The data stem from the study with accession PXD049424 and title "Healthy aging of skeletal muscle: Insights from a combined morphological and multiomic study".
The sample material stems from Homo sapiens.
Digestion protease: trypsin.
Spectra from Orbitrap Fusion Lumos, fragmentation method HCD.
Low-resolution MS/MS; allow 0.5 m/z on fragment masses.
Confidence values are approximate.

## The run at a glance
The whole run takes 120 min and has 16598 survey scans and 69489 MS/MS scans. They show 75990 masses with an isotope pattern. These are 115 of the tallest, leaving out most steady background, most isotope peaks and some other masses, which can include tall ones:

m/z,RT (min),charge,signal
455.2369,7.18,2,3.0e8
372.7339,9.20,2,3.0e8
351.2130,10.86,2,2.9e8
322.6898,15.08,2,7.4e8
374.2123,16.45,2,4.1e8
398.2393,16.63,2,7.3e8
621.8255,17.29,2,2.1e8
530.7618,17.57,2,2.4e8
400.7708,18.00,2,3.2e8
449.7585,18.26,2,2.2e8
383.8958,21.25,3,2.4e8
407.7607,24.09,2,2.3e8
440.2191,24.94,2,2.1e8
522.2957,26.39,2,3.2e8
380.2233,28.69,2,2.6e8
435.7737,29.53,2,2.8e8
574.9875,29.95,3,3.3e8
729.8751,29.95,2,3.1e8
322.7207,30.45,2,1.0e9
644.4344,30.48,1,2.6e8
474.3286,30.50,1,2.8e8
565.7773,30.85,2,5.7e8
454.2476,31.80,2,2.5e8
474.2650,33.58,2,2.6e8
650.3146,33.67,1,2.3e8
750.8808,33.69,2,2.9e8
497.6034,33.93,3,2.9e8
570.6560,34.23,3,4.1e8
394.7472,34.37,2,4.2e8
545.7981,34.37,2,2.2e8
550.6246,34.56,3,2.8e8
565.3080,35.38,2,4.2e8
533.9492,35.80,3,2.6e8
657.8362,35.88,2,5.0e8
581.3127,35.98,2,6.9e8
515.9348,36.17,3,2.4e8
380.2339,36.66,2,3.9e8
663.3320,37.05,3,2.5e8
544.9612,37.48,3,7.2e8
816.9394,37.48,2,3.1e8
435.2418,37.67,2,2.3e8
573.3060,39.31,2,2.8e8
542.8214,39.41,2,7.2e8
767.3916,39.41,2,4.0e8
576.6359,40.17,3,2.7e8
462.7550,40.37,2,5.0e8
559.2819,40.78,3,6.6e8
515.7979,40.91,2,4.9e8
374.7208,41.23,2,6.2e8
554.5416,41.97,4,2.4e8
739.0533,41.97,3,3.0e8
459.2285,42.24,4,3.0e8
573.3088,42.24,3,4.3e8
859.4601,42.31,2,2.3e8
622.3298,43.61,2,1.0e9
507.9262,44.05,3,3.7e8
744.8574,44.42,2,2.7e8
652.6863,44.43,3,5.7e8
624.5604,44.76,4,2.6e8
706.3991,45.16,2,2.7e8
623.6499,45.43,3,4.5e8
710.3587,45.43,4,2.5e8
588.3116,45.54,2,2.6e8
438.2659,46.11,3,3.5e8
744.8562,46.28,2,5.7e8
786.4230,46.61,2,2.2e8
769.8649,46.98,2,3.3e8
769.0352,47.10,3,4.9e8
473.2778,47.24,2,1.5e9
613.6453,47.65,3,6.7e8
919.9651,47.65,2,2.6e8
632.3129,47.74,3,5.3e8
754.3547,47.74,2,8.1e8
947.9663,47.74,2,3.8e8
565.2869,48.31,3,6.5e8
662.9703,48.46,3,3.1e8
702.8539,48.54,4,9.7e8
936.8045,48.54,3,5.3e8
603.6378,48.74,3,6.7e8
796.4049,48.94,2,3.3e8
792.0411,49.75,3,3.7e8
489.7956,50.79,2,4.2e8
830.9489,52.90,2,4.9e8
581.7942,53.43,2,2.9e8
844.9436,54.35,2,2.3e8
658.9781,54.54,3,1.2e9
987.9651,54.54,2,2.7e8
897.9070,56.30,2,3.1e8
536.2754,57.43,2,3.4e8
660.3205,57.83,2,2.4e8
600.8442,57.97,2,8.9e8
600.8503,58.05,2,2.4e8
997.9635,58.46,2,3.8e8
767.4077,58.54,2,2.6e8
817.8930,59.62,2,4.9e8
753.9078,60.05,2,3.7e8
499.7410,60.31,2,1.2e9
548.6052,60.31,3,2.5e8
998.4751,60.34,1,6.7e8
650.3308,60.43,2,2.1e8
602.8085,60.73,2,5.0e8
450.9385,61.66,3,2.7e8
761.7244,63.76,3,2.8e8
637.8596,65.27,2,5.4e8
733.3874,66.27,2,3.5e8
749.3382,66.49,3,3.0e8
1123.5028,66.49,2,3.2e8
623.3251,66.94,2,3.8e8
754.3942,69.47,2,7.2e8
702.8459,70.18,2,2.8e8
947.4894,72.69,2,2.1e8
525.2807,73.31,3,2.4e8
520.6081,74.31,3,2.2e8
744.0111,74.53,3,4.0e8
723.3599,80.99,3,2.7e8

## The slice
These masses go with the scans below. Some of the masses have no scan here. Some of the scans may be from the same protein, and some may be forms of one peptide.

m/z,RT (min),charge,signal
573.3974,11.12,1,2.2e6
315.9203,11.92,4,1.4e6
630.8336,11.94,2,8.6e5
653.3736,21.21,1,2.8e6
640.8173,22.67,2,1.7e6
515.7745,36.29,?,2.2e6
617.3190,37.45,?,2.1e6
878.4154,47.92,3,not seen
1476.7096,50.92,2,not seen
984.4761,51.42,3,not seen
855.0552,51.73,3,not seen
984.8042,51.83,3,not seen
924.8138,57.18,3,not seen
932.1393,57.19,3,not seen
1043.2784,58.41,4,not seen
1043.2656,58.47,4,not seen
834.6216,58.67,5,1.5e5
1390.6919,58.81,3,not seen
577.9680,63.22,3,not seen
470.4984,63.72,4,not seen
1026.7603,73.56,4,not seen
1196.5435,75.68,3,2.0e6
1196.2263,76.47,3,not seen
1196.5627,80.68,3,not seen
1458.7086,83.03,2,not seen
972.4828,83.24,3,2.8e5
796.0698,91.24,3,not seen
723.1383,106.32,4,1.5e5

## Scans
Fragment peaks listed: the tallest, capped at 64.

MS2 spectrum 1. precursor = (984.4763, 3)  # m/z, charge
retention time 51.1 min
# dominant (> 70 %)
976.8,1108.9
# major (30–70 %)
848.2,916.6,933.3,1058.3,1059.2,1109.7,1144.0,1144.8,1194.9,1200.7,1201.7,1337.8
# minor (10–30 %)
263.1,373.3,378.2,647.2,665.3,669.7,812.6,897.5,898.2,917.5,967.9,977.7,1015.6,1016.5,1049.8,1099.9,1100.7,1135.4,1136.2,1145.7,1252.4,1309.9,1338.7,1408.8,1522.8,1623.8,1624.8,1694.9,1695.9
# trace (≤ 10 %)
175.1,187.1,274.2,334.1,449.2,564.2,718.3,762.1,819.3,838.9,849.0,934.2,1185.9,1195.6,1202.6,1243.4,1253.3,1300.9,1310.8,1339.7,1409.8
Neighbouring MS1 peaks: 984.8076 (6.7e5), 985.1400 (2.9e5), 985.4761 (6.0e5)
Proposed peptide: ADFDDTATYSAVATNAHGQVSTNAAVVVR
Confidence: high, 99%
Other possibilities: n/a
Interpreted peaks: 175.1 y1, 274.2 y2, 373.3 y3, 916.6 y9, 1015.6 y10, 1200.7 y12, 1337.8 y13, 669.7 y13++, 1408.8 y14, 1522.8 y15, 762.1 y15++, 1623.8 y16, 812.6 y16++, 1694.9 y17, 848.2 y17++, 897.5 y18++, 933.3 y19++, 976.8 y20++, 1058.3 y21++, 1108.9 y22++, 1144.0 y23++, 1194.9 y24++, 1252.4 y25++, 1309.9 y26++, 187.1 b2, 334.1 b3, 449.2 b4, 564.2 b5, 665.3 b6, 838.9 y17-H2O++, 1185.9 y24-H2O++, 1243.4 y25-H2O++, 647.2 b6-H2O, 718.3 b7-H2O, 819.3 b8-H2O, 917.5 y9 M+1, 1016.5 y10 M+1, 1201.7 y12 M+1, 1338.7 y13 M+1, 1409.8 y14 M+1, 1624.8 y16 M+1, 1695.9 y17 M+1

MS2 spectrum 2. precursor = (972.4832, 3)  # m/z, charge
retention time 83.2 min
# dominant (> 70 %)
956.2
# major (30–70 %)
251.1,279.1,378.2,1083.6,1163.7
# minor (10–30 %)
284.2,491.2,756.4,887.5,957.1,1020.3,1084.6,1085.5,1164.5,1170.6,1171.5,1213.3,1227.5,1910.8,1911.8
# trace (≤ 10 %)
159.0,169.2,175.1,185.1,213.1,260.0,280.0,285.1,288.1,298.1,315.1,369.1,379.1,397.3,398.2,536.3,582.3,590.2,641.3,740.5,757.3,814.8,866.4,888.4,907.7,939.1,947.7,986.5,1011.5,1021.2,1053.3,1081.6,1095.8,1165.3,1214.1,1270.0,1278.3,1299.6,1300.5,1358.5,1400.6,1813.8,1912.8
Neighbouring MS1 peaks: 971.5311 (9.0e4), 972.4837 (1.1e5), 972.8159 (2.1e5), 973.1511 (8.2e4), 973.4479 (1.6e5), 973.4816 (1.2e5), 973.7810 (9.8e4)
Proposed peptide: DYVIVTWKPPNTTTESPVMGYFVDR
Confidence: high, 99%
Other possibilities: n/a
Interpreted peaks: 175.1 y1, 536.3 y4, 756.4 y6, 887.5 y7, 986.5 y8, 1083.6 y9, 1170.6 y10, 1299.6 y11, 1813.8 y16, 1910.8 y17, 956.2 y17++, 1020.3 y18++, 1163.7 y20++, 1213.3 y21++, 1270.0 y22++, 279.1 b2, 378.2 b3, 491.2 b4, 251.1 a2, 159.0 immonium W, 379.1 b3 M+1, 757.3 y6 M+1, 888.4 y7 M+1, 1171.5 y10 M+1, 1300.5 y11 M+1, 1911.8 y17 M+1

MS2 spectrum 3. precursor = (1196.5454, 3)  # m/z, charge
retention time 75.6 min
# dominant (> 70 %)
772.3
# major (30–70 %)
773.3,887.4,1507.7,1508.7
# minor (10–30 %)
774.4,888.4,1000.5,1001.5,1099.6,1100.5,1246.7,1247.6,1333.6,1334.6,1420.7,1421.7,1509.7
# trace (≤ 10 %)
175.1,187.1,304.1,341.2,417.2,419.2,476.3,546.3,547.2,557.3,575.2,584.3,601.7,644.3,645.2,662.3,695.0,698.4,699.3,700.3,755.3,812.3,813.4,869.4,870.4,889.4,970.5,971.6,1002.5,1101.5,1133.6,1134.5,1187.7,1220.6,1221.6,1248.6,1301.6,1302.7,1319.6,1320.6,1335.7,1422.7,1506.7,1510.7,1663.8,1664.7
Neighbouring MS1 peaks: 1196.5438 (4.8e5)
Proposed peptide: NPDKEDLGTYSVSVSDTDGVSSSFVLDPEELER picked at isotope +1
Confidence: low, 45%
Other possibilities: N[+0.9840]PDKEDLGTYSVSVSDTDGVSSSFVLDPEELER - very low, 10%
A deamidated peptide is hard to tell from a heavier isotope of the unmodified one.
Interpreted peaks for the first candidate: 175.1 y1, 304.1 y2, 417.2 y3, 546.3 y4, 772.3 y6, 887.4 y7, 1000.5 y8, 1099.6 y9, 1246.7 y10, 1333.6 y11, 1420.7 y12, 1507.7 y13, 1663.8 y15, 584.3 b5, 699.3 b6, 812.3 b7, 970.5 b9, 1133.6 b10, 1220.6 b11, 1319.6 b12, 755.3 y6-NH3, 870.4 y7-NH3, 1301.6 b12-H2O, 1302.7 b12-NH3, 773.3 y6 M+1, 813.4 b7 M+1, 888.4 y7 M+1, 971.6 b9 M+1, 1001.5 y8 M+1, 1100.5 y9 M+1, 1320.6 b12 M+1, 1334.6 y11 M+1, 1508.7 y13 M+1

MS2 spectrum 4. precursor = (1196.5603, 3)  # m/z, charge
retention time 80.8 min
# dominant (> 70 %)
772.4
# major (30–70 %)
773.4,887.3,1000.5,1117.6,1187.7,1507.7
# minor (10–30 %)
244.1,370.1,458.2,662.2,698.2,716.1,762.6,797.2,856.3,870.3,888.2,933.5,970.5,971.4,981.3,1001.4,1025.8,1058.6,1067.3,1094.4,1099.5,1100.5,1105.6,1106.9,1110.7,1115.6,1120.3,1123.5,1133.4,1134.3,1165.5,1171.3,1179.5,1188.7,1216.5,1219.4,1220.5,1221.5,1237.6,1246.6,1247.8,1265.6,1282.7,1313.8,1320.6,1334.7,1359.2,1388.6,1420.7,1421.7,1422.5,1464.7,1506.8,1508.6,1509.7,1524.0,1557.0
Proposed peptide: NPDKEDLGTYSVSVSDTDGVSSSFVLDPEELER picked at isotope +1
Confidence: medium, 70%
Other possibilities: N[+0.9840]PDKEDLGTYSVSVSDTDGVSSSFVLDPEELER - very low, 15%
A deamidated peptide is hard to tell from a heavier isotope of the unmodified one.
Interpreted peaks for the first candidate: 772.4 y6, 887.3 y7, 1000.5 y8, 1099.5 y9, 1246.6 y10, 1420.7 y12, 1507.7 y13, 970.5 b9, 1133.4 b10, 1220.5 b11, 1171.3 b23++, 870.3 y7-NH3, 1388.6 b13-H2O or y26++, 773.4 y6 M+1, 888.2 y7 M+1, 971.4 b9 M+1, 1001.4 y8 M+1, 1100.5 y9 M+1, 1221.5 b11 M+1, 1421.7 y12 M+1, 1508.6 y13 M+1

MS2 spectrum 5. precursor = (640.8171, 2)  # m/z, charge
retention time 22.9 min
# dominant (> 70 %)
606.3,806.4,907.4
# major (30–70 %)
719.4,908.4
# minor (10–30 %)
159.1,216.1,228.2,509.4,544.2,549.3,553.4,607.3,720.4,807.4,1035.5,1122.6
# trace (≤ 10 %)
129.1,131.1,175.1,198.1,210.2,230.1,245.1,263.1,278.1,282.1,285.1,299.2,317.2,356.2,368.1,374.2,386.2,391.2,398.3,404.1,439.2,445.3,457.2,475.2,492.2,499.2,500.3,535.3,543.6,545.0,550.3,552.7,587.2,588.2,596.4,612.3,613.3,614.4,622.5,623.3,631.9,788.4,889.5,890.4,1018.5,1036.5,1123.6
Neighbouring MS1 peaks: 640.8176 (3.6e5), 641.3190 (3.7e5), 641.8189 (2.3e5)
Proposed peptide: ASSQTSLGGTICR
Confidence: high, 99%
Other possibilities: n/a
Interpreted peaks: 175.1 y1, 278.1 y2, 391.2 y3, 492.2 y4, 549.3 y5, 606.3 y6, 719.4 y7, 806.4 y8, 907.4 y9, 1035.5 y10, 1122.6 y11, 159.1 b2, 788.4 y8-H2O, 889.5 y9-H2O, 1018.5 y10-NH3, 509.4 y10-H2O++, 552.7 y11-H2O++, 228.2 b3-H2O, 356.2 b4-H2O, 457.2 b5-H2O, 544.2 b6-H2O, 131.1 a2, 631.9 prec-H2O++, 550.3 y5 M+1, 607.3 y6 M+1, 720.4 y7 M+1, 807.4 y8 M+1, 908.4 y9 M+1, 1036.5 y10 M+1, 1123.6 y11 M+1

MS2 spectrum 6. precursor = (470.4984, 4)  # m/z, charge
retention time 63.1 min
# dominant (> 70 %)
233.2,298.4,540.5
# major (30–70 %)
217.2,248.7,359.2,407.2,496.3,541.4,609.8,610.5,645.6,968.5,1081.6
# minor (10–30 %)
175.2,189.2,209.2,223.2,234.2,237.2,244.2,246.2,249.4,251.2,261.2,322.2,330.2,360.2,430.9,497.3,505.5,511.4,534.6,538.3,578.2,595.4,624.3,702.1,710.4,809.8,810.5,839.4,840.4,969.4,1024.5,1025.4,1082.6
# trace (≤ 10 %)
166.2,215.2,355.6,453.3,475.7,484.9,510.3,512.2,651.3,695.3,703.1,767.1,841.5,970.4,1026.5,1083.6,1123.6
Proposed peptide: FLSELAHLEEDVHLAR
Confidence: high, 99%
Other possibilities: n/a
Interpreted peaks: 175.2 y1, 246.2 y2, 359.2 y3, 496.3 y4, 248.7 y4++, 595.4 y5, 298.4 y5++, 710.4 y6, 839.4 y7, 968.5 y8, 484.9 y8++, 1081.6 y9, 609.8 y10++, 407.2 y10+++, 645.6 y11++, 430.9 y11+++, 702.1 y12++, 809.8 y14++, 540.5 y14+++, 261.2 b2, 475.7 y8-H2O++, 330.2 b3-H2O, 233.2 a2, 360.2 y3 M+1, 497.3 y4 M+1, 969.4 y8 M+1, 1082.6 y9 M+1

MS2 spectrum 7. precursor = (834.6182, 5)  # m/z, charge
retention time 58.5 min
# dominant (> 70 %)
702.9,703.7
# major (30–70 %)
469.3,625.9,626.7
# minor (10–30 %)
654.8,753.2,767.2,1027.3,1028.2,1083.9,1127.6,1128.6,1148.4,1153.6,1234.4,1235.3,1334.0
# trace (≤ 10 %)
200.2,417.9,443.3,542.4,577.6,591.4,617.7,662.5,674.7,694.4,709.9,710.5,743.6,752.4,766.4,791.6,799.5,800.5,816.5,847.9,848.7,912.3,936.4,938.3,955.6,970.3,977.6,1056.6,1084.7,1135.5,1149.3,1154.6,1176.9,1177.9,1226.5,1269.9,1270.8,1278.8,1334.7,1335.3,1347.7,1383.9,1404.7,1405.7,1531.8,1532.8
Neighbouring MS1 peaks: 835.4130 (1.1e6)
Proposed peptide: LQAVHLEGEKEIAIYQDDLEGDAQVPGPPTGVHASEISR
Confidence: high, 99%
Other possibilities: n/a
Interpreted peaks: 591.4 y5, 799.5 y7, 955.6 y9, 1056.6 y10, 1153.6 y11, 577.6 y11++, 654.8 y13++, 1404.7 y14, 702.9 y14++, 752.4 y15++, 816.5 y16++, 791.6 b7, 977.6 b9, 1347.7 b12, 709.9 b13++, 1531.8 b14, 766.4 b14++, 1027.3 b18++, 1083.9 b19++, 1148.4 b20++, 1176.9 b21++, 1269.9 b23++, 1334.0 b24++, 625.9 y19+++ or y12++, 1234.4 b22++ or b11, 800.5 y7 M+1, 1154.6 y11 M+1, 1405.7 y14 M+1

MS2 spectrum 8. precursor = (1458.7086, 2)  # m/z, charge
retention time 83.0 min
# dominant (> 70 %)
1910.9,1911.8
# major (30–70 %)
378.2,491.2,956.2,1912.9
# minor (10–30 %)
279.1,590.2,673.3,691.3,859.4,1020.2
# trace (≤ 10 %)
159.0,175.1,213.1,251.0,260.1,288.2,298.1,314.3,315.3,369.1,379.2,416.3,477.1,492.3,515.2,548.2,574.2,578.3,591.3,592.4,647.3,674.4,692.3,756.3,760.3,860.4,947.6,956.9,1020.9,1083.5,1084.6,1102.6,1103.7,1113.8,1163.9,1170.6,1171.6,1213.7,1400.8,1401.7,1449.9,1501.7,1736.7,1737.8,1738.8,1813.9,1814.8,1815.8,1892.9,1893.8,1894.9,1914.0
Proposed peptide: DYVIVTWKPPN[+0.9840]TTTESPVMGYFVDR
Confidence: very low, 35%
Other possibilities: DYVIVTWKPPNTTTESPVMGYFVDR picked at isotope +1 - very low, 20%
A deamidated peptide is hard to tell from a heavier isotope of the unmodified one.
Interpreted peaks for the first candidate: 175.1 y1, 756.3 y6, 1083.5 y9, 1170.6 y10, 1501.7 y13, 1911.8 y17, 956.2 y17++, 1020.2 y18++, 1113.8 y19++, 1213.7 y21++, 279.1 b2, 378.2 b3, 491.2 b4, 590.2 b5, 691.3 b6, 1102.6 b9, 1893.8 y17-H2O, 673.3 b6-H2O, 859.4 b7-H2O, 251.0 a2, 1449.9 prec-H2O++, 159.0 immonium W, 379.2 b3 M+1, 492.3 b4 M+1, 591.3 b5 M+1, 692.3 b6 M+1, 1912.9 y17 M+1

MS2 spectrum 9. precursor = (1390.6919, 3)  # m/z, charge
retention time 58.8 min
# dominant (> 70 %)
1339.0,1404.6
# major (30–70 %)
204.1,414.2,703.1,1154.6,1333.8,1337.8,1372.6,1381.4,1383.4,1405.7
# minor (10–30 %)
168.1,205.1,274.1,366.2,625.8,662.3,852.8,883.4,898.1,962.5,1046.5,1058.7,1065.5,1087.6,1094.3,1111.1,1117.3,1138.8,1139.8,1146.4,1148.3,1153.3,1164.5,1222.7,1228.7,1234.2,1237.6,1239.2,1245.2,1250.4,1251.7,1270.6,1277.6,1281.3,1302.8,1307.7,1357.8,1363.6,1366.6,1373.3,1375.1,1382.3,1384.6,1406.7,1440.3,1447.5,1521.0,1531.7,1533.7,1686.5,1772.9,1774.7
Proposed peptide: LQAVHLEGEKEIAIYQDDLEGDAQ[+0.9840]VPGPPTGVHASEISR
Confidence: very low, 25%
Other possibilities: LQAVHLEGEKEIAIYQDDLEGDAQVPGPPTGVHASEISR picked at isotope +1 - very low, 25%; LQAVHLEGEKEIAIYQ[+0.9840]DDLEGDAQVPGPPTGVHASEISR - very low, 15%
Interpreted peaks for the first candidate: 1250.4 y12, 625.8 y12++, 1307.7 y13, 1404.6 y14, 703.1 y14++, 852.8 y17++, 1117.3 y22++, 1533.7 y29++, 1065.5 y30+++, 1531.7 b14, 1148.3 b20++, 1234.2 b22++, 1333.8 b24++, 1383.4 b25++, 1686.5 b32++, 1087.6 b10-H2O, 662.3 y6 or b6, 1405.7 y14 M+1

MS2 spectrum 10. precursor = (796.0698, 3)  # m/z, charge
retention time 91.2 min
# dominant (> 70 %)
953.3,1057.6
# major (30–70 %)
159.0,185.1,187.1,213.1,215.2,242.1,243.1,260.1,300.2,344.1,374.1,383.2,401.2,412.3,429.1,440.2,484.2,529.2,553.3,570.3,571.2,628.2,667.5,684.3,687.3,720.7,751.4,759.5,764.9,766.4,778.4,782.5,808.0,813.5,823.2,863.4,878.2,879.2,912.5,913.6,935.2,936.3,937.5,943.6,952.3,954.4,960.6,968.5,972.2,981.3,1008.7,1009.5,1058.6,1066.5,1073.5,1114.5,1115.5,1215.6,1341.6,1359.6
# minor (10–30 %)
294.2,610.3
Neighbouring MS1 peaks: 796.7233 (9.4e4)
Proposed peptide: SN[-17.0265]GELSLSRESEGQKNVSSIPGK
Confidence: medium, 65%
Other possibilities: n/a
Interpreted peaks: 294.2 y6++, 687.3 y7, 1057.6 y10, 1114.5 y11, 952.3 y18++, 1008.7 y19++, 1073.5 y20++, 185.1 b2, 242.1 b3, 484.2 b5, 571.2 b6, 684.3 b7, 943.6 b18++, 1058.6 y10 M+1, 1115.5 y11 M+1

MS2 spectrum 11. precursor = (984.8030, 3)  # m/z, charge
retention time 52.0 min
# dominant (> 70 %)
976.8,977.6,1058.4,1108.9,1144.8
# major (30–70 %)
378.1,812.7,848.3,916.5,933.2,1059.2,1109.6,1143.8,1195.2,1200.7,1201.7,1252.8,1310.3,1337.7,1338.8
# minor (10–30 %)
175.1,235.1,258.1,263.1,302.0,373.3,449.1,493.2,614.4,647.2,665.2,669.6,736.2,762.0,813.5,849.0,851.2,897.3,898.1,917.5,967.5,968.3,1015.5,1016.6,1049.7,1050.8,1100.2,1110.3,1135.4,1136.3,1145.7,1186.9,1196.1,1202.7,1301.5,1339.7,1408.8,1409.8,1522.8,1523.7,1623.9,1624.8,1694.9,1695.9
Compared with scan 1, the neutral mass is about 0.98 Da heavier. The peaks in common include scan 1's y16++, y17++, y20++, y21++, y22++, y24++, y25++ and y26++.
Proposed peptide: ADFDDTATYSAVATN[+0.9840]AHGQVSTNAAVVVR
Confidence: low, 60%
Other possibilities: ADFDDTATYSAVATNAHGQ[+0.9840]VSTNAAVVVR - very low, 15%; ADFDDTATYSAVATNAHGQVSTN[+0.9840]AAVVVR - very low, 5%
Too few site-determining ions to place the modification firmly.
Interpreted peaks for the first candidate: 175.1 y1, 373.3 y3, 614.4 y6, 916.5 y9, 1015.5 y10, 1143.8 y11, 1200.7 y12, 1337.7 y13, 669.6 y13++, 1408.8 y14, 1523.7 y15, 1624.8 y16, 812.7 y16++, 1695.9 y17, 848.3 y17++, 898.1 y18++, 976.8 y20++, 1058.4 y21++, 1108.9 y22++, 1144.8 y23++, 1195.2 y24++, 1252.8 y25++, 1310.3 y26++, 449.1 b4, 665.2 b6, 736.2 b7, 1049.7 y21-H2O++, 1100.2 y22-H2O++, 647.2 b6-H2O, 917.5 y9 M+1, 1338.8 y13 M+1, 1409.8 y14 M+1

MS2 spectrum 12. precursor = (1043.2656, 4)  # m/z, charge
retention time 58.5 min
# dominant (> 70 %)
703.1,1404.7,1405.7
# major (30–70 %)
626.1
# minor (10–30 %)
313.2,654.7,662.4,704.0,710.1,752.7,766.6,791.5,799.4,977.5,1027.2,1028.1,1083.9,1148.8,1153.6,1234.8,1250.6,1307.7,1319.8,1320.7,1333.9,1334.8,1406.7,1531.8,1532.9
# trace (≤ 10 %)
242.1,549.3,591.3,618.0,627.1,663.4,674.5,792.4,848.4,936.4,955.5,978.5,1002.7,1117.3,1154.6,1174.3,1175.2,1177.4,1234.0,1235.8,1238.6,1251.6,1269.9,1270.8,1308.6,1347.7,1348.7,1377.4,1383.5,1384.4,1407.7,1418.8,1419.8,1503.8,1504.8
Proposed peptide: LQAVHLEGEKEIAIYQ[+0.9840]DDLEGDAQVPGPPTGVHASEISR
Confidence: very low, 35%
Other possibilities: LQAVHLEGEKEIAIYQDDLEGDAQ[+0.9840]VPGPPTGVHASEISR - very low, 30%; LQAVHLEGEKEIAIYQDDLEGDAQVPGPPTGVHASEISR picked at isotope +1 - very low, 20%
Interpreted peaks for the first candidate: 591.3 y5, 799.4 y7, 955.5 y9, 1153.6 y11, 1250.6 y12, 1307.7 y13, 1404.7 y14, 703.1 y14++, 1503.8 y15, 1002.7 y20++, 1174.3 y23++, 1238.6 y24++, 242.1 b2, 313.2 b3, 549.3 b5, 791.5 b7, 977.5 b9, 618.0 b11++, 1347.7 b12, 674.5 b12++, 1418.8 b13, 710.1 b13++, 1531.8 b14, 766.6 b14++, 1083.9 b19++, 1148.8 b20++, 1333.9 b24++, 1383.5 b25++, 626.1 y12++ or y19+++, 662.4 y6 or b6, 848.4 b8 or b15++, 1234.8 b22++ or b11, 792.4 b7 M+1, 978.5 b9 M+1, 1154.6 y11 M+1, 1251.6 y12 M+1, 1308.6 y13 M+1, 1348.7 b12 M+1, 1405.7 y14 M+1, 1419.8 b13 M+1, 1504.8 y15 M+1, 1532.9 b14 M+1

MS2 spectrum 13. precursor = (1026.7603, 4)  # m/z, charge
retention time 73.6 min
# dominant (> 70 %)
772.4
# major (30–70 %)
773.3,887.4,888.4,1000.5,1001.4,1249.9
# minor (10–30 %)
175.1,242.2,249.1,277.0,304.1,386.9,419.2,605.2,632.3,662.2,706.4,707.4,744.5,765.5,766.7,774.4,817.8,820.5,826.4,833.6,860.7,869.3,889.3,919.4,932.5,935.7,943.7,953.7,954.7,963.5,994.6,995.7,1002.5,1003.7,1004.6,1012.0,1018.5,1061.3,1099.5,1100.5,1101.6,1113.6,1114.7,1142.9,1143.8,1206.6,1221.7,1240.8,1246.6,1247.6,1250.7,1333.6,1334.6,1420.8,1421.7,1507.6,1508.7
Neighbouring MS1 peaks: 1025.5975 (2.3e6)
Proposed peptide: LYLKNPDKEDLGTYSVSVSDTDGVSSSFVLDPEELER
Confidence: fairly high, 90%
Other possibilities: n/a
Interpreted peaks: 175.1 y1, 304.1 y2, 772.4 y6, 386.9 y6++, 887.4 y7, 1000.5 y8, 1099.5 y9, 1246.6 y10, 1333.6 y11, 1507.6 y13, 277.0 b2, 632.3 b5, 744.5 b13++, 1012.0 b18++, 1249.9 b23++, 833.6 b23+++, 1240.8 b23-H2O++, 249.1 a2, 826.4 b7-H2O or b14++, 869.3 b15++ or y7-H2O, 953.7 b27+++ or b17-H2O++, 1420.8 y12 or b27-H2O++, 773.3 y6 M+1, 888.4 y7 M+1, 1001.4 y8 M+1, 1247.6 y10 M+1

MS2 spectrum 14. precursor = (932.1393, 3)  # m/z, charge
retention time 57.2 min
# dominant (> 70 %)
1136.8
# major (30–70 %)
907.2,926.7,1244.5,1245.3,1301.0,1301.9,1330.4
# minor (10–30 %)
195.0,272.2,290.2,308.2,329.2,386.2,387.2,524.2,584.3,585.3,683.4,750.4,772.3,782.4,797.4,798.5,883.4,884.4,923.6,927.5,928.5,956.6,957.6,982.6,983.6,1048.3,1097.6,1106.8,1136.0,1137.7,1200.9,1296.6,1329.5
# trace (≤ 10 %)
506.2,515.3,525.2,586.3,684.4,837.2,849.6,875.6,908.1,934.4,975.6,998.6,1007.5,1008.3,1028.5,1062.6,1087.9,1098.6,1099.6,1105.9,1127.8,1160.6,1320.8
Proposed peptide: HGLSEPSEITSPIQAQDVTVVPSAPGR with a sodium ion in place of a proton (+21.982 Da) (unlocalised)
Confidence: fairly high, 90%
Other possibilities: n/a
Interpreted peaks: 329.2 y3, 584.3 y6, 683.4 y7, 782.4 y8, 883.4 y9, 982.6 y10, 1097.6 y11, 1296.6 y13, 1087.9 y21++, 1136.0 y22++, 1200.9 y23++, 1244.5 y24++, 1301.0 y25++, 195.0 b2, 308.2 b3, 524.2 b5, 1160.6 b11, 849.6 b16++, 907.2 b17++, 956.6 b18++, 1007.5 b19++, 290.2 b3-H2O, 506.2 b5-H2O, 684.4 y7 M+1, 884.4 y9 M+1, 983.6 y10 M+1, 1098.6 y11 M+1

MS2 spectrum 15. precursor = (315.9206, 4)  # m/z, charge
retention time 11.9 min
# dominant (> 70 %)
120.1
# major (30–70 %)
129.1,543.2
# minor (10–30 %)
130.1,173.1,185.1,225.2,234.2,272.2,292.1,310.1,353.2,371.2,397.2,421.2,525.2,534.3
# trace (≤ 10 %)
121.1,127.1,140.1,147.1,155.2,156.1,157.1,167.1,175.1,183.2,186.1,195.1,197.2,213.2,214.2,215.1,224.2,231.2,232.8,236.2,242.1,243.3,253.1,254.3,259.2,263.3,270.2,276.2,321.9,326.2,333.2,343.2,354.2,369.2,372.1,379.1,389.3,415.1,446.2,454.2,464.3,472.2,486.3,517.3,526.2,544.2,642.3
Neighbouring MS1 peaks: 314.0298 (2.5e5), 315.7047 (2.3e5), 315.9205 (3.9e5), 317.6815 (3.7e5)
Proposed peptide: FKIETVGDHSK
Confidence: high, 99%
Other possibilities: n/a
Interpreted peaks: 147.1 y1, 234.2 y2, 371.2 y3, 486.3 y4, 543.2 y5, 272.2 y5++, 642.3 y6, 276.2 b2, 389.3 b3, 310.1 b5++, 446.2 b8++, 129.1 y1-H2O, 353.2 y3-H2O, 120.1 immonium F, 372.1 y3 M+1, 544.2 y5 M+1

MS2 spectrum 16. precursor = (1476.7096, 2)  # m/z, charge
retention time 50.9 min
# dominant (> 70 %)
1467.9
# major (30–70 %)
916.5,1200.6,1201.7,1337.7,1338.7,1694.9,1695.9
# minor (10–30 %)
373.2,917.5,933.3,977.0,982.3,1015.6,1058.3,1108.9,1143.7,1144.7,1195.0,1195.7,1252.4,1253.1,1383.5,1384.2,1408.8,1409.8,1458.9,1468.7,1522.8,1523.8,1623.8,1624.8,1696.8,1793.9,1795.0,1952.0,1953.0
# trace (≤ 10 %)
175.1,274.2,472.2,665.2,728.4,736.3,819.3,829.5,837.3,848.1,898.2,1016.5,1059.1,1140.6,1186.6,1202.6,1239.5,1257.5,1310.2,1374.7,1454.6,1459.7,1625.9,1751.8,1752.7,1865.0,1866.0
Relative to scan 1, the neutral mass is about 1.00 Da heavier. Recurring here: scan 1's y9, y10, y12, y13, y14, y20++, y24++ and y26++.
Proposed peptide: ADFDDTATYSAVATN[+0.9840]AHGQVSTNAAVVVR
Confidence: medium, 75%
Other possibilities: ADFDDTATYSAVATNAHGQ[+0.9840]VSTNAAVVVR - very low, 5%; ADFDDTATYSAVATNAHGQVSTNAAVVVR picked at isotope +1 - very low, 5%
A deamidated peptide is hard to tell from a heavier isotope of the unmodified one.
Interpreted peaks for the first candidate: 175.1 y1, 274.2 y2, 373.2 y3, 472.2 y4, 728.4 y7, 829.5 y8, 916.5 y9, 1015.6 y10, 1143.7 y11, 1200.6 y12, 1337.7 y13, 1408.8 y14, 1523.8 y15, 1624.8 y16, 1695.9 y17, 1795.0 y18, 898.2 y18++, 1866.0 y19, 1953.0 y20, 977.0 y20++, 1144.7 y23++, 1195.0 y24++, 1253.1 y25++, 1310.2 y26++, 1383.5 y27++, 665.2 b6, 736.3 b7, 837.3 b8, 1257.5 b12, 1752.7 b17, 1374.7 y27-H2O++, 819.3 b8-H2O, 982.3 b9-H2O, 1140.6 b11-H2O, 1239.5 b12-H2O, 1467.9 prec-H2O++, 917.5 y9 M+1, 1016.5 y10 M+1, 1201.7 y12 M+1, 1338.7 y13 M+1, 1409.8 y14 M+1, 1625.9 y16 M+1, 1696.8 y17 M+1

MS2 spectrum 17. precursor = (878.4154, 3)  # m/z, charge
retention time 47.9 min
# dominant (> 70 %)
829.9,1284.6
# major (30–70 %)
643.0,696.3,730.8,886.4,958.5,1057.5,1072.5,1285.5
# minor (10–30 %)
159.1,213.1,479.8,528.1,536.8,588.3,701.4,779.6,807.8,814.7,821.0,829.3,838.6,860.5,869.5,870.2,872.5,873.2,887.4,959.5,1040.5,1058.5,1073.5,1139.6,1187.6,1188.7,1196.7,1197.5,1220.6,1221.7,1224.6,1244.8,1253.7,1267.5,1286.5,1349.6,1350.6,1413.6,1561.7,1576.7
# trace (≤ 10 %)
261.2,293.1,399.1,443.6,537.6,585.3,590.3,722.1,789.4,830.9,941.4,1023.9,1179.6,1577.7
Proposed peptide: KLNECLQEVYEPDWPGRDEANK
Confidence: high, 99%
Other possibilities: n/a
Interpreted peaks: 261.2 y2, 789.4 y7, 886.4 y8, 1072.5 y9, 536.8 y9++, 1284.6 y11, 643.0 y11++, 1413.6 y12, 1576.7 y13, 838.6 y14++, 1023.9 y17++, 1139.6 y19++, 1196.7 y20++, 588.3 b5, 701.4 b6, 958.5 b8, 479.8 b8++, 1057.5 b9, 1220.6 b10, 1349.6 b11, 1561.7 b13, 869.5 y8-NH3, 941.4 b8-NH3, 1040.5 b9-NH3, 872.5 prec-H2O+++, 159.1 immonium W, 887.4 y8 M+1, 959.5 b8 M+1, 1058.5 b9 M+1, 1073.5 y9 M+1, 1221.7 b10 M+1, 1285.5 y11 M+1, 1350.6 b11 M+1, 1577.7 y13 M+1

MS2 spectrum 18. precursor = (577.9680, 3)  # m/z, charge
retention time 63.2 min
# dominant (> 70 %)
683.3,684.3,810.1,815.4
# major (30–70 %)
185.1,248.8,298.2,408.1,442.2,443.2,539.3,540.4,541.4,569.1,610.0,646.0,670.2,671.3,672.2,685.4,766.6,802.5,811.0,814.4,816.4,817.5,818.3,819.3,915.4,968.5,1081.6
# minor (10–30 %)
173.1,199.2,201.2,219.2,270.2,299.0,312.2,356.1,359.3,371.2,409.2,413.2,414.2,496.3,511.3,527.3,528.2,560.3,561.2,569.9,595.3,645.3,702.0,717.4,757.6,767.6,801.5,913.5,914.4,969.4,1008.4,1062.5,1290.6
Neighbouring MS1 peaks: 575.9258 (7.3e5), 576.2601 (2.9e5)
Relative to scan 6, this peptide measures about 147.08 Da lighter. The peaks in common include scan 6's y5++, y8, y9, y10++, y11++, y12++, y14++ and y14+++.
Proposed peptide: LSELAHLEEDVHLAR
Confidence: fairly high, 90%
Other possibilities: n/a
Interpreted peaks: 359.3 y3, 496.3 y4, 595.3 y5, 298.2 y5++, 968.5 y8, 1081.6 y9, 610.0 y10++, 645.3 y11++, 702.0 y12++, 766.6 y13++, 810.1 y14++, 540.4 y14+++, 201.2 b2, 569.1 b10++, 757.6 y13-H2O++, 312.2 b3-H2O, 560.3 b10-H2O++, 173.1 a2, 969.4 y8 M+1

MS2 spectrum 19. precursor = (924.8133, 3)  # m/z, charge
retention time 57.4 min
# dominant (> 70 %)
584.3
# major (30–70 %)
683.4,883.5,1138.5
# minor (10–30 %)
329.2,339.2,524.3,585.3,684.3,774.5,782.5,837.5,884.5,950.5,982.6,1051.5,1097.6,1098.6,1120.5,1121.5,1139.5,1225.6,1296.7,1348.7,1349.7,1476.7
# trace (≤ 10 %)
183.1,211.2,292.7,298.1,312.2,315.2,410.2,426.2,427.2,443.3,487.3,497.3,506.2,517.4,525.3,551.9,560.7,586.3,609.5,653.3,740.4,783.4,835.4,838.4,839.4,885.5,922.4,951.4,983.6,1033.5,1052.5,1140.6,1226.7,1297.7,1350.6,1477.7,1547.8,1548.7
Compared with scan 14, this peptide measures about 21.98 Da lighter. The peaks in common include scan 14's y3, y6, y7, y8, y9, y10, y11 and y13. Moved by the same mass: that scan's b11 to 1138.5.
Proposed peptide: HGLSEPSEITSPIQAQDVTVVPSAPGR
Confidence: high, 99%
Other possibilities: n/a
Interpreted peaks: 329.2 y3, 487.3 y5, 584.3 y6, 292.7 y6++, 683.4 y7, 782.5 y8, 883.5 y9, 982.6 y10, 1097.6 y11, 1225.6 y12, 1296.7 y13, 524.3 b5, 837.5 b8, 950.5 b9, 1051.5 b10, 1138.5 b11, 1348.7 b13, 1476.7 b14, 1547.8 b15, 774.5 b15++, 312.2 y3-NH3, 506.2 b5-H2O, 1033.5 b10-H2O, 1120.5 b11-H2O, 922.4 a9, 525.3 b5 M+1, 585.3 y6 M+1, 684.3 y7 M+1, 783.4 y8 M+1, 884.5 y9 M+1, 951.4 b9 M+1, 983.6 y10 M+1, 1052.5 b10 M+1, 1098.6 y11 M+1, 1121.5 b11-H2O M+1, 1139.5 b11 M+1, 1226.7 y12 M+1, 1297.7 y13 M+1, 1349.7 b13 M+1, 1477.7 b14 M+1, 1548.7 b15 M+1

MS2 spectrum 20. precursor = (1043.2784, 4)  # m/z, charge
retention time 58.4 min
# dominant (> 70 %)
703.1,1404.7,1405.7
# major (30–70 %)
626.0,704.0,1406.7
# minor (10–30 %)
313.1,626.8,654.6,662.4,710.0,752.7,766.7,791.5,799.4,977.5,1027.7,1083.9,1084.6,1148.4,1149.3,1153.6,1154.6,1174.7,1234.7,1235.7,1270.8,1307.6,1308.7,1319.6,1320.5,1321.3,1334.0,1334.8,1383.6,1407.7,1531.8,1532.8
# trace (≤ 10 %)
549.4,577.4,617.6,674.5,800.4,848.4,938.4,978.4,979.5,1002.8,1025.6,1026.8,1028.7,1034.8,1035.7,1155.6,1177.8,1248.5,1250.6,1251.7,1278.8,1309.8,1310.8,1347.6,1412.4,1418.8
Proposed peptide: LQAVHLEGEKEIAIYQDDLEGDAQVPGPPTGVHASEISR picked at isotope +1
Confidence: medium, 70%
Other possibilities: LQAVHLEGEKEIAIYQDDLEGDAQ[+0.9840]VPGPPTGVHASEISR - very low, 10%; LQAVHLEGEKEIAIYQ[+0.9840]DDLEGDAQVPGPPTGVHASEISR - very low, 5%
Interpreted peaks for the first candidate: 799.4 y7, 1153.6 y11, 577.4 y11++, 1250.6 y12, 1307.6 y13, 654.6 y13++, 1404.7 y14, 703.1 y14++, 752.7 y15++, 1002.8 y20++, 1319.6 y25++, 979.5 y28+++, 1532.8 y29++, 313.1 b3, 549.4 b5, 791.5 b7, 848.4 b8, 977.5 b9, 1347.6 b12, 674.5 b12++, 1418.8 b13, 710.0 b13++, 1531.8 b14, 766.7 b14++, 1083.9 b19++, 1148.4 b20++, 1334.0 b24++, 1383.6 b25++, 1310.8 y25-H2O++, 626.0 y19+++ or y12++, 662.4 y6 or b6, 800.4 y7 M+1, 978.4 b9 M+1, 1251.7 y12 M+1, 1405.7 y14 M+1

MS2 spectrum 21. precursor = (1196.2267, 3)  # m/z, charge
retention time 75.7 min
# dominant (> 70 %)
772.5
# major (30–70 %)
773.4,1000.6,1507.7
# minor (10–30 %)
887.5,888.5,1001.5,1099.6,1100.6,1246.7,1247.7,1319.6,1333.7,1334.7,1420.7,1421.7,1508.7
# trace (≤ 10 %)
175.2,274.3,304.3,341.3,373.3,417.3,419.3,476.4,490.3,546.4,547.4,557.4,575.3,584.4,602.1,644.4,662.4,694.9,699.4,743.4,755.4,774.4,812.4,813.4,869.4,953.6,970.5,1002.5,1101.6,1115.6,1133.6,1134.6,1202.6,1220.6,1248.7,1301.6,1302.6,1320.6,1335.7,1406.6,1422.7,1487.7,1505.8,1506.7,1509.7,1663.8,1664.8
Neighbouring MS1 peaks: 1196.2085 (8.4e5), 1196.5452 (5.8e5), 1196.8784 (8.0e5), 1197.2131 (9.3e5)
Compared with scan 13, this peptide measures about 517.35 Da lighter. The peaks in common include scan 13's y2, y6, y7, y8, y9, y10, y11 and y13.
Proposed peptide: NPDKEDLGTYSVSVSDTDGVSSSFVLDPEELER
Confidence: high, 99%
Other possibilities: n/a
Interpreted peaks: 175.2 y1, 304.3 y2, 417.3 y3, 546.4 y4, 772.5 y6, 887.5 y7, 1000.6 y8, 1099.6 y9, 1246.7 y10, 1333.7 y11, 1420.7 y12, 1507.7 y13, 1663.8 y15, 584.4 b5, 699.4 b6, 812.4 b7, 970.5 b9, 1133.6 b10, 1220.6 b11, 1319.6 b12, 1406.6 b13, 1505.8 b14, 755.4 y6-NH3, 1115.6 b10-H2O, 1202.6 b11-H2O, 1301.6 b12-H2O, 1487.7 b14-H2O, 773.4 y6 M+1, 813.4 b7 M+1, 888.5 y7 M+1, 1001.5 y8 M+1, 1100.6 y9 M+1, 1247.7 y10 M+1, 1320.6 b12 M+1, 1334.7 y11 M+1, 1421.7 y12 M+1, 1506.7 b14 M+1, 1508.7 y13 M+1, 1664.8 y15 M+1

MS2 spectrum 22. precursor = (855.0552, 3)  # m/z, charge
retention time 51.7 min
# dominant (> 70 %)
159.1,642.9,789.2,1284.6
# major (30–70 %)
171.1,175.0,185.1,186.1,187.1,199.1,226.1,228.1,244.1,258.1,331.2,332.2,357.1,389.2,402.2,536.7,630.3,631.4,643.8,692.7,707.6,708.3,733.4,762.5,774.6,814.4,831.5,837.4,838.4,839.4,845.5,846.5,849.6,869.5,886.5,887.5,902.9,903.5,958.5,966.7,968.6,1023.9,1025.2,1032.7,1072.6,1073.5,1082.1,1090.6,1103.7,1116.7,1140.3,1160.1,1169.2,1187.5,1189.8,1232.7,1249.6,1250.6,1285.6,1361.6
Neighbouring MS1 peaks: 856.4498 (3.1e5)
Proposed peptide: LNEC[+57.0215]LQEVYEPDWPGRDEANK picked at isotope +1
Confidence: fairly high, 85%
Other possibilities: LNEC[+57.0215]LQ[+0.9840]EVYEPDWPGRDEANK - very low, 5%
Interpreted peaks for the first candidate: 332.2 y3, 886.5 y8, 1072.6 y9, 1187.5 y10, 1284.6 y11, 642.9 y11++, 707.6 y12++, 838.4 y14++, 902.9 y15++, 1023.9 y17++, 1103.7 y18++, 228.1 b2, 357.1 b3, 630.3 b5, 789.2 y13++ or y7, 159.1 immonium W, 887.5 y8 M+1, 1285.6 y11 M+1

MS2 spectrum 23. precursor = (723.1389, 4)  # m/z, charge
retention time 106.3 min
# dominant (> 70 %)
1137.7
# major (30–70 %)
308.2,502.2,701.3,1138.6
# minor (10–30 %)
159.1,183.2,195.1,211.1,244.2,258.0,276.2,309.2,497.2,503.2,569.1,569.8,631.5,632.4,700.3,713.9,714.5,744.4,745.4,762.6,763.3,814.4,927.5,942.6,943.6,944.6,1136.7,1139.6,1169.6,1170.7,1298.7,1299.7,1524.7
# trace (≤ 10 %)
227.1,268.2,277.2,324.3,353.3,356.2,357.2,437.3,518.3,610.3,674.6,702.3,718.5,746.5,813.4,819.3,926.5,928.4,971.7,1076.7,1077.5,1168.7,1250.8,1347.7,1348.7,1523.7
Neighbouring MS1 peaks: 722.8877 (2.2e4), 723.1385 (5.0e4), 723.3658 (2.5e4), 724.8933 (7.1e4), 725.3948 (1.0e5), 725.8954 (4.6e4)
Proposed peptide: SVGLPIGLPLSSMIPYTHFDVQFLEK picked at isotope +1
Confidence: high, 99%
Other possibilities: n/a
Interpreted peaks: 276.2 y2, 195.1 y3++, 632.4 y10++, 713.9 y11++, 1523.7 y12, 762.6 y12++, 819.3 y13++, 971.7 y16++, 1076.7 y18++, 244.2 b3, 813.4 b16++, 1250.8 b23++, 518.3 y4-H2O, 745.4 y6-H2O, 227.1 b3-NH3, 437.3 b5-NH3, 1347.7 b14-H2O, 674.6 b14-H2O++, 159.1 a2, 1348.7 b14-H2O M+1

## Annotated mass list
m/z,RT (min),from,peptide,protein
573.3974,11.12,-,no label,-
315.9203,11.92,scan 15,FKIETVGDHSK,MYOM2
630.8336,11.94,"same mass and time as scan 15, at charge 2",FKIETVGDHSK,MYOM2
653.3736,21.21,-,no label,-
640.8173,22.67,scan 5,ASSQTSLGGTICR,MYOM2
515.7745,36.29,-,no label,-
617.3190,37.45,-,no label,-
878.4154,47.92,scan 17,KLNECLQEVYEPDWPGRDEANK,BIN1
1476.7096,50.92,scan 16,ADFDDTATYSAVATN[+0.9840]AHGQVSTNAAVVVR (uncertain),MYOM2
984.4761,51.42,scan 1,ADFDDTATYSAVATNAHGQVSTNAAVVVR,MYOM2
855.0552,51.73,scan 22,LNEC[+57.0215]LQEVYEPDWPGRDEANK picked at isotope +1 (modification uncertain),BIN1
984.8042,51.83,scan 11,ADFDDTATYSAVATN[+0.9840]AHGQVSTNAAVVVR (uncertain),"MYOM2, if the peptide is right"
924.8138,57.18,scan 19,HGLSEPSEITSPIQAQDVTVVPSAPGR,MYOM2
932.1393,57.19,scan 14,HGLSEPSEITSPIQAQDVTVVPSAPGR with a sodium ion in place of a proton (+21.982 Da); the site is not settled,MYOM2
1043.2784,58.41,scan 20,LQAVHLEGEKEIAIYQDDLEGDAQVPGPPTGVHASEISR picked at isotope +1 (modification uncertain),MYOM2
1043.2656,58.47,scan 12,LQAVHLEGEKEIAIYQ[+0.9840]DDLEGDAQVPGPPTGVHASEISR (modification uncertain),MYOM2
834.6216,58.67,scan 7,LQAVHLEGEKEIAIYQDDLEGDAQVPGPPTGVHASEISR,MYOM2
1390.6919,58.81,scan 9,LQAVHLEGEKEIAIYQDDLEGDAQ[+0.9840]VPGPPTGVHASEISR (only a guess),"MYOM2, if the peptide is right"
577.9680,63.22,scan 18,LSELAHLEEDVHLAR,MYOM2
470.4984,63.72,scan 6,FLSELAHLEEDVHLAR,MYOM2
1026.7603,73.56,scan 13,LYLKNPDKEDLGTYSVSVSDTDGVSSSFVLDPEELER,MYOM2
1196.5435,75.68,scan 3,NPDKEDLGTYSVSVSDTDGVSSSFVLDPEELER picked at isotope +1 (only a guess),"MYOM2, if the peptide is right"
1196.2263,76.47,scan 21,NPDKEDLGTYSVSVSDTDGVSSSFVLDPEELER,MYOM2
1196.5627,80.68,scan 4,NPDKEDLGTYSVSVSDTDGVSSSFVLDPEELER picked at isotope +1 (uncertain),MYOM2
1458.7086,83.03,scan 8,DYVIVTWKPPN[+0.9840]TTTESPVMGYFVDR (only a guess),"MYOM2, if the peptide is right"
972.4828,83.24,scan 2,DYVIVTWKPPNTTTESPVMGYFVDR,MYOM2
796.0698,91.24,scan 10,SN[-17.0265]GELSLSRESEGQKNVSSIPGK (uncertain),"CECR2, if the peptide is right"
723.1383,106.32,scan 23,SVGLPIGLPLSSMIPYTHFDVQFLEK picked at isotope +1,MYOM2

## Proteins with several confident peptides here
- Scans 1, 2, 4, 5, 6, 7, 12, 13, 14, 15, 16, 18, 19, 20, 21 and 23: 11 peptides of Myomesin-2 (MYOM2, P54296). These scans cover residues 57-69, 104-119, 219-247, 258-283, 397-421, 486-524, 591-617 and 956-1003 of its 1465 residues. Scans 3, 8, 9 and 11 may belong here too.
- Scans 17 and 22: 2 peptides of Myc box-dependent-interacting protein 1 (BIN1, O00499). These scans cover residues 81-102 of its 593 residues.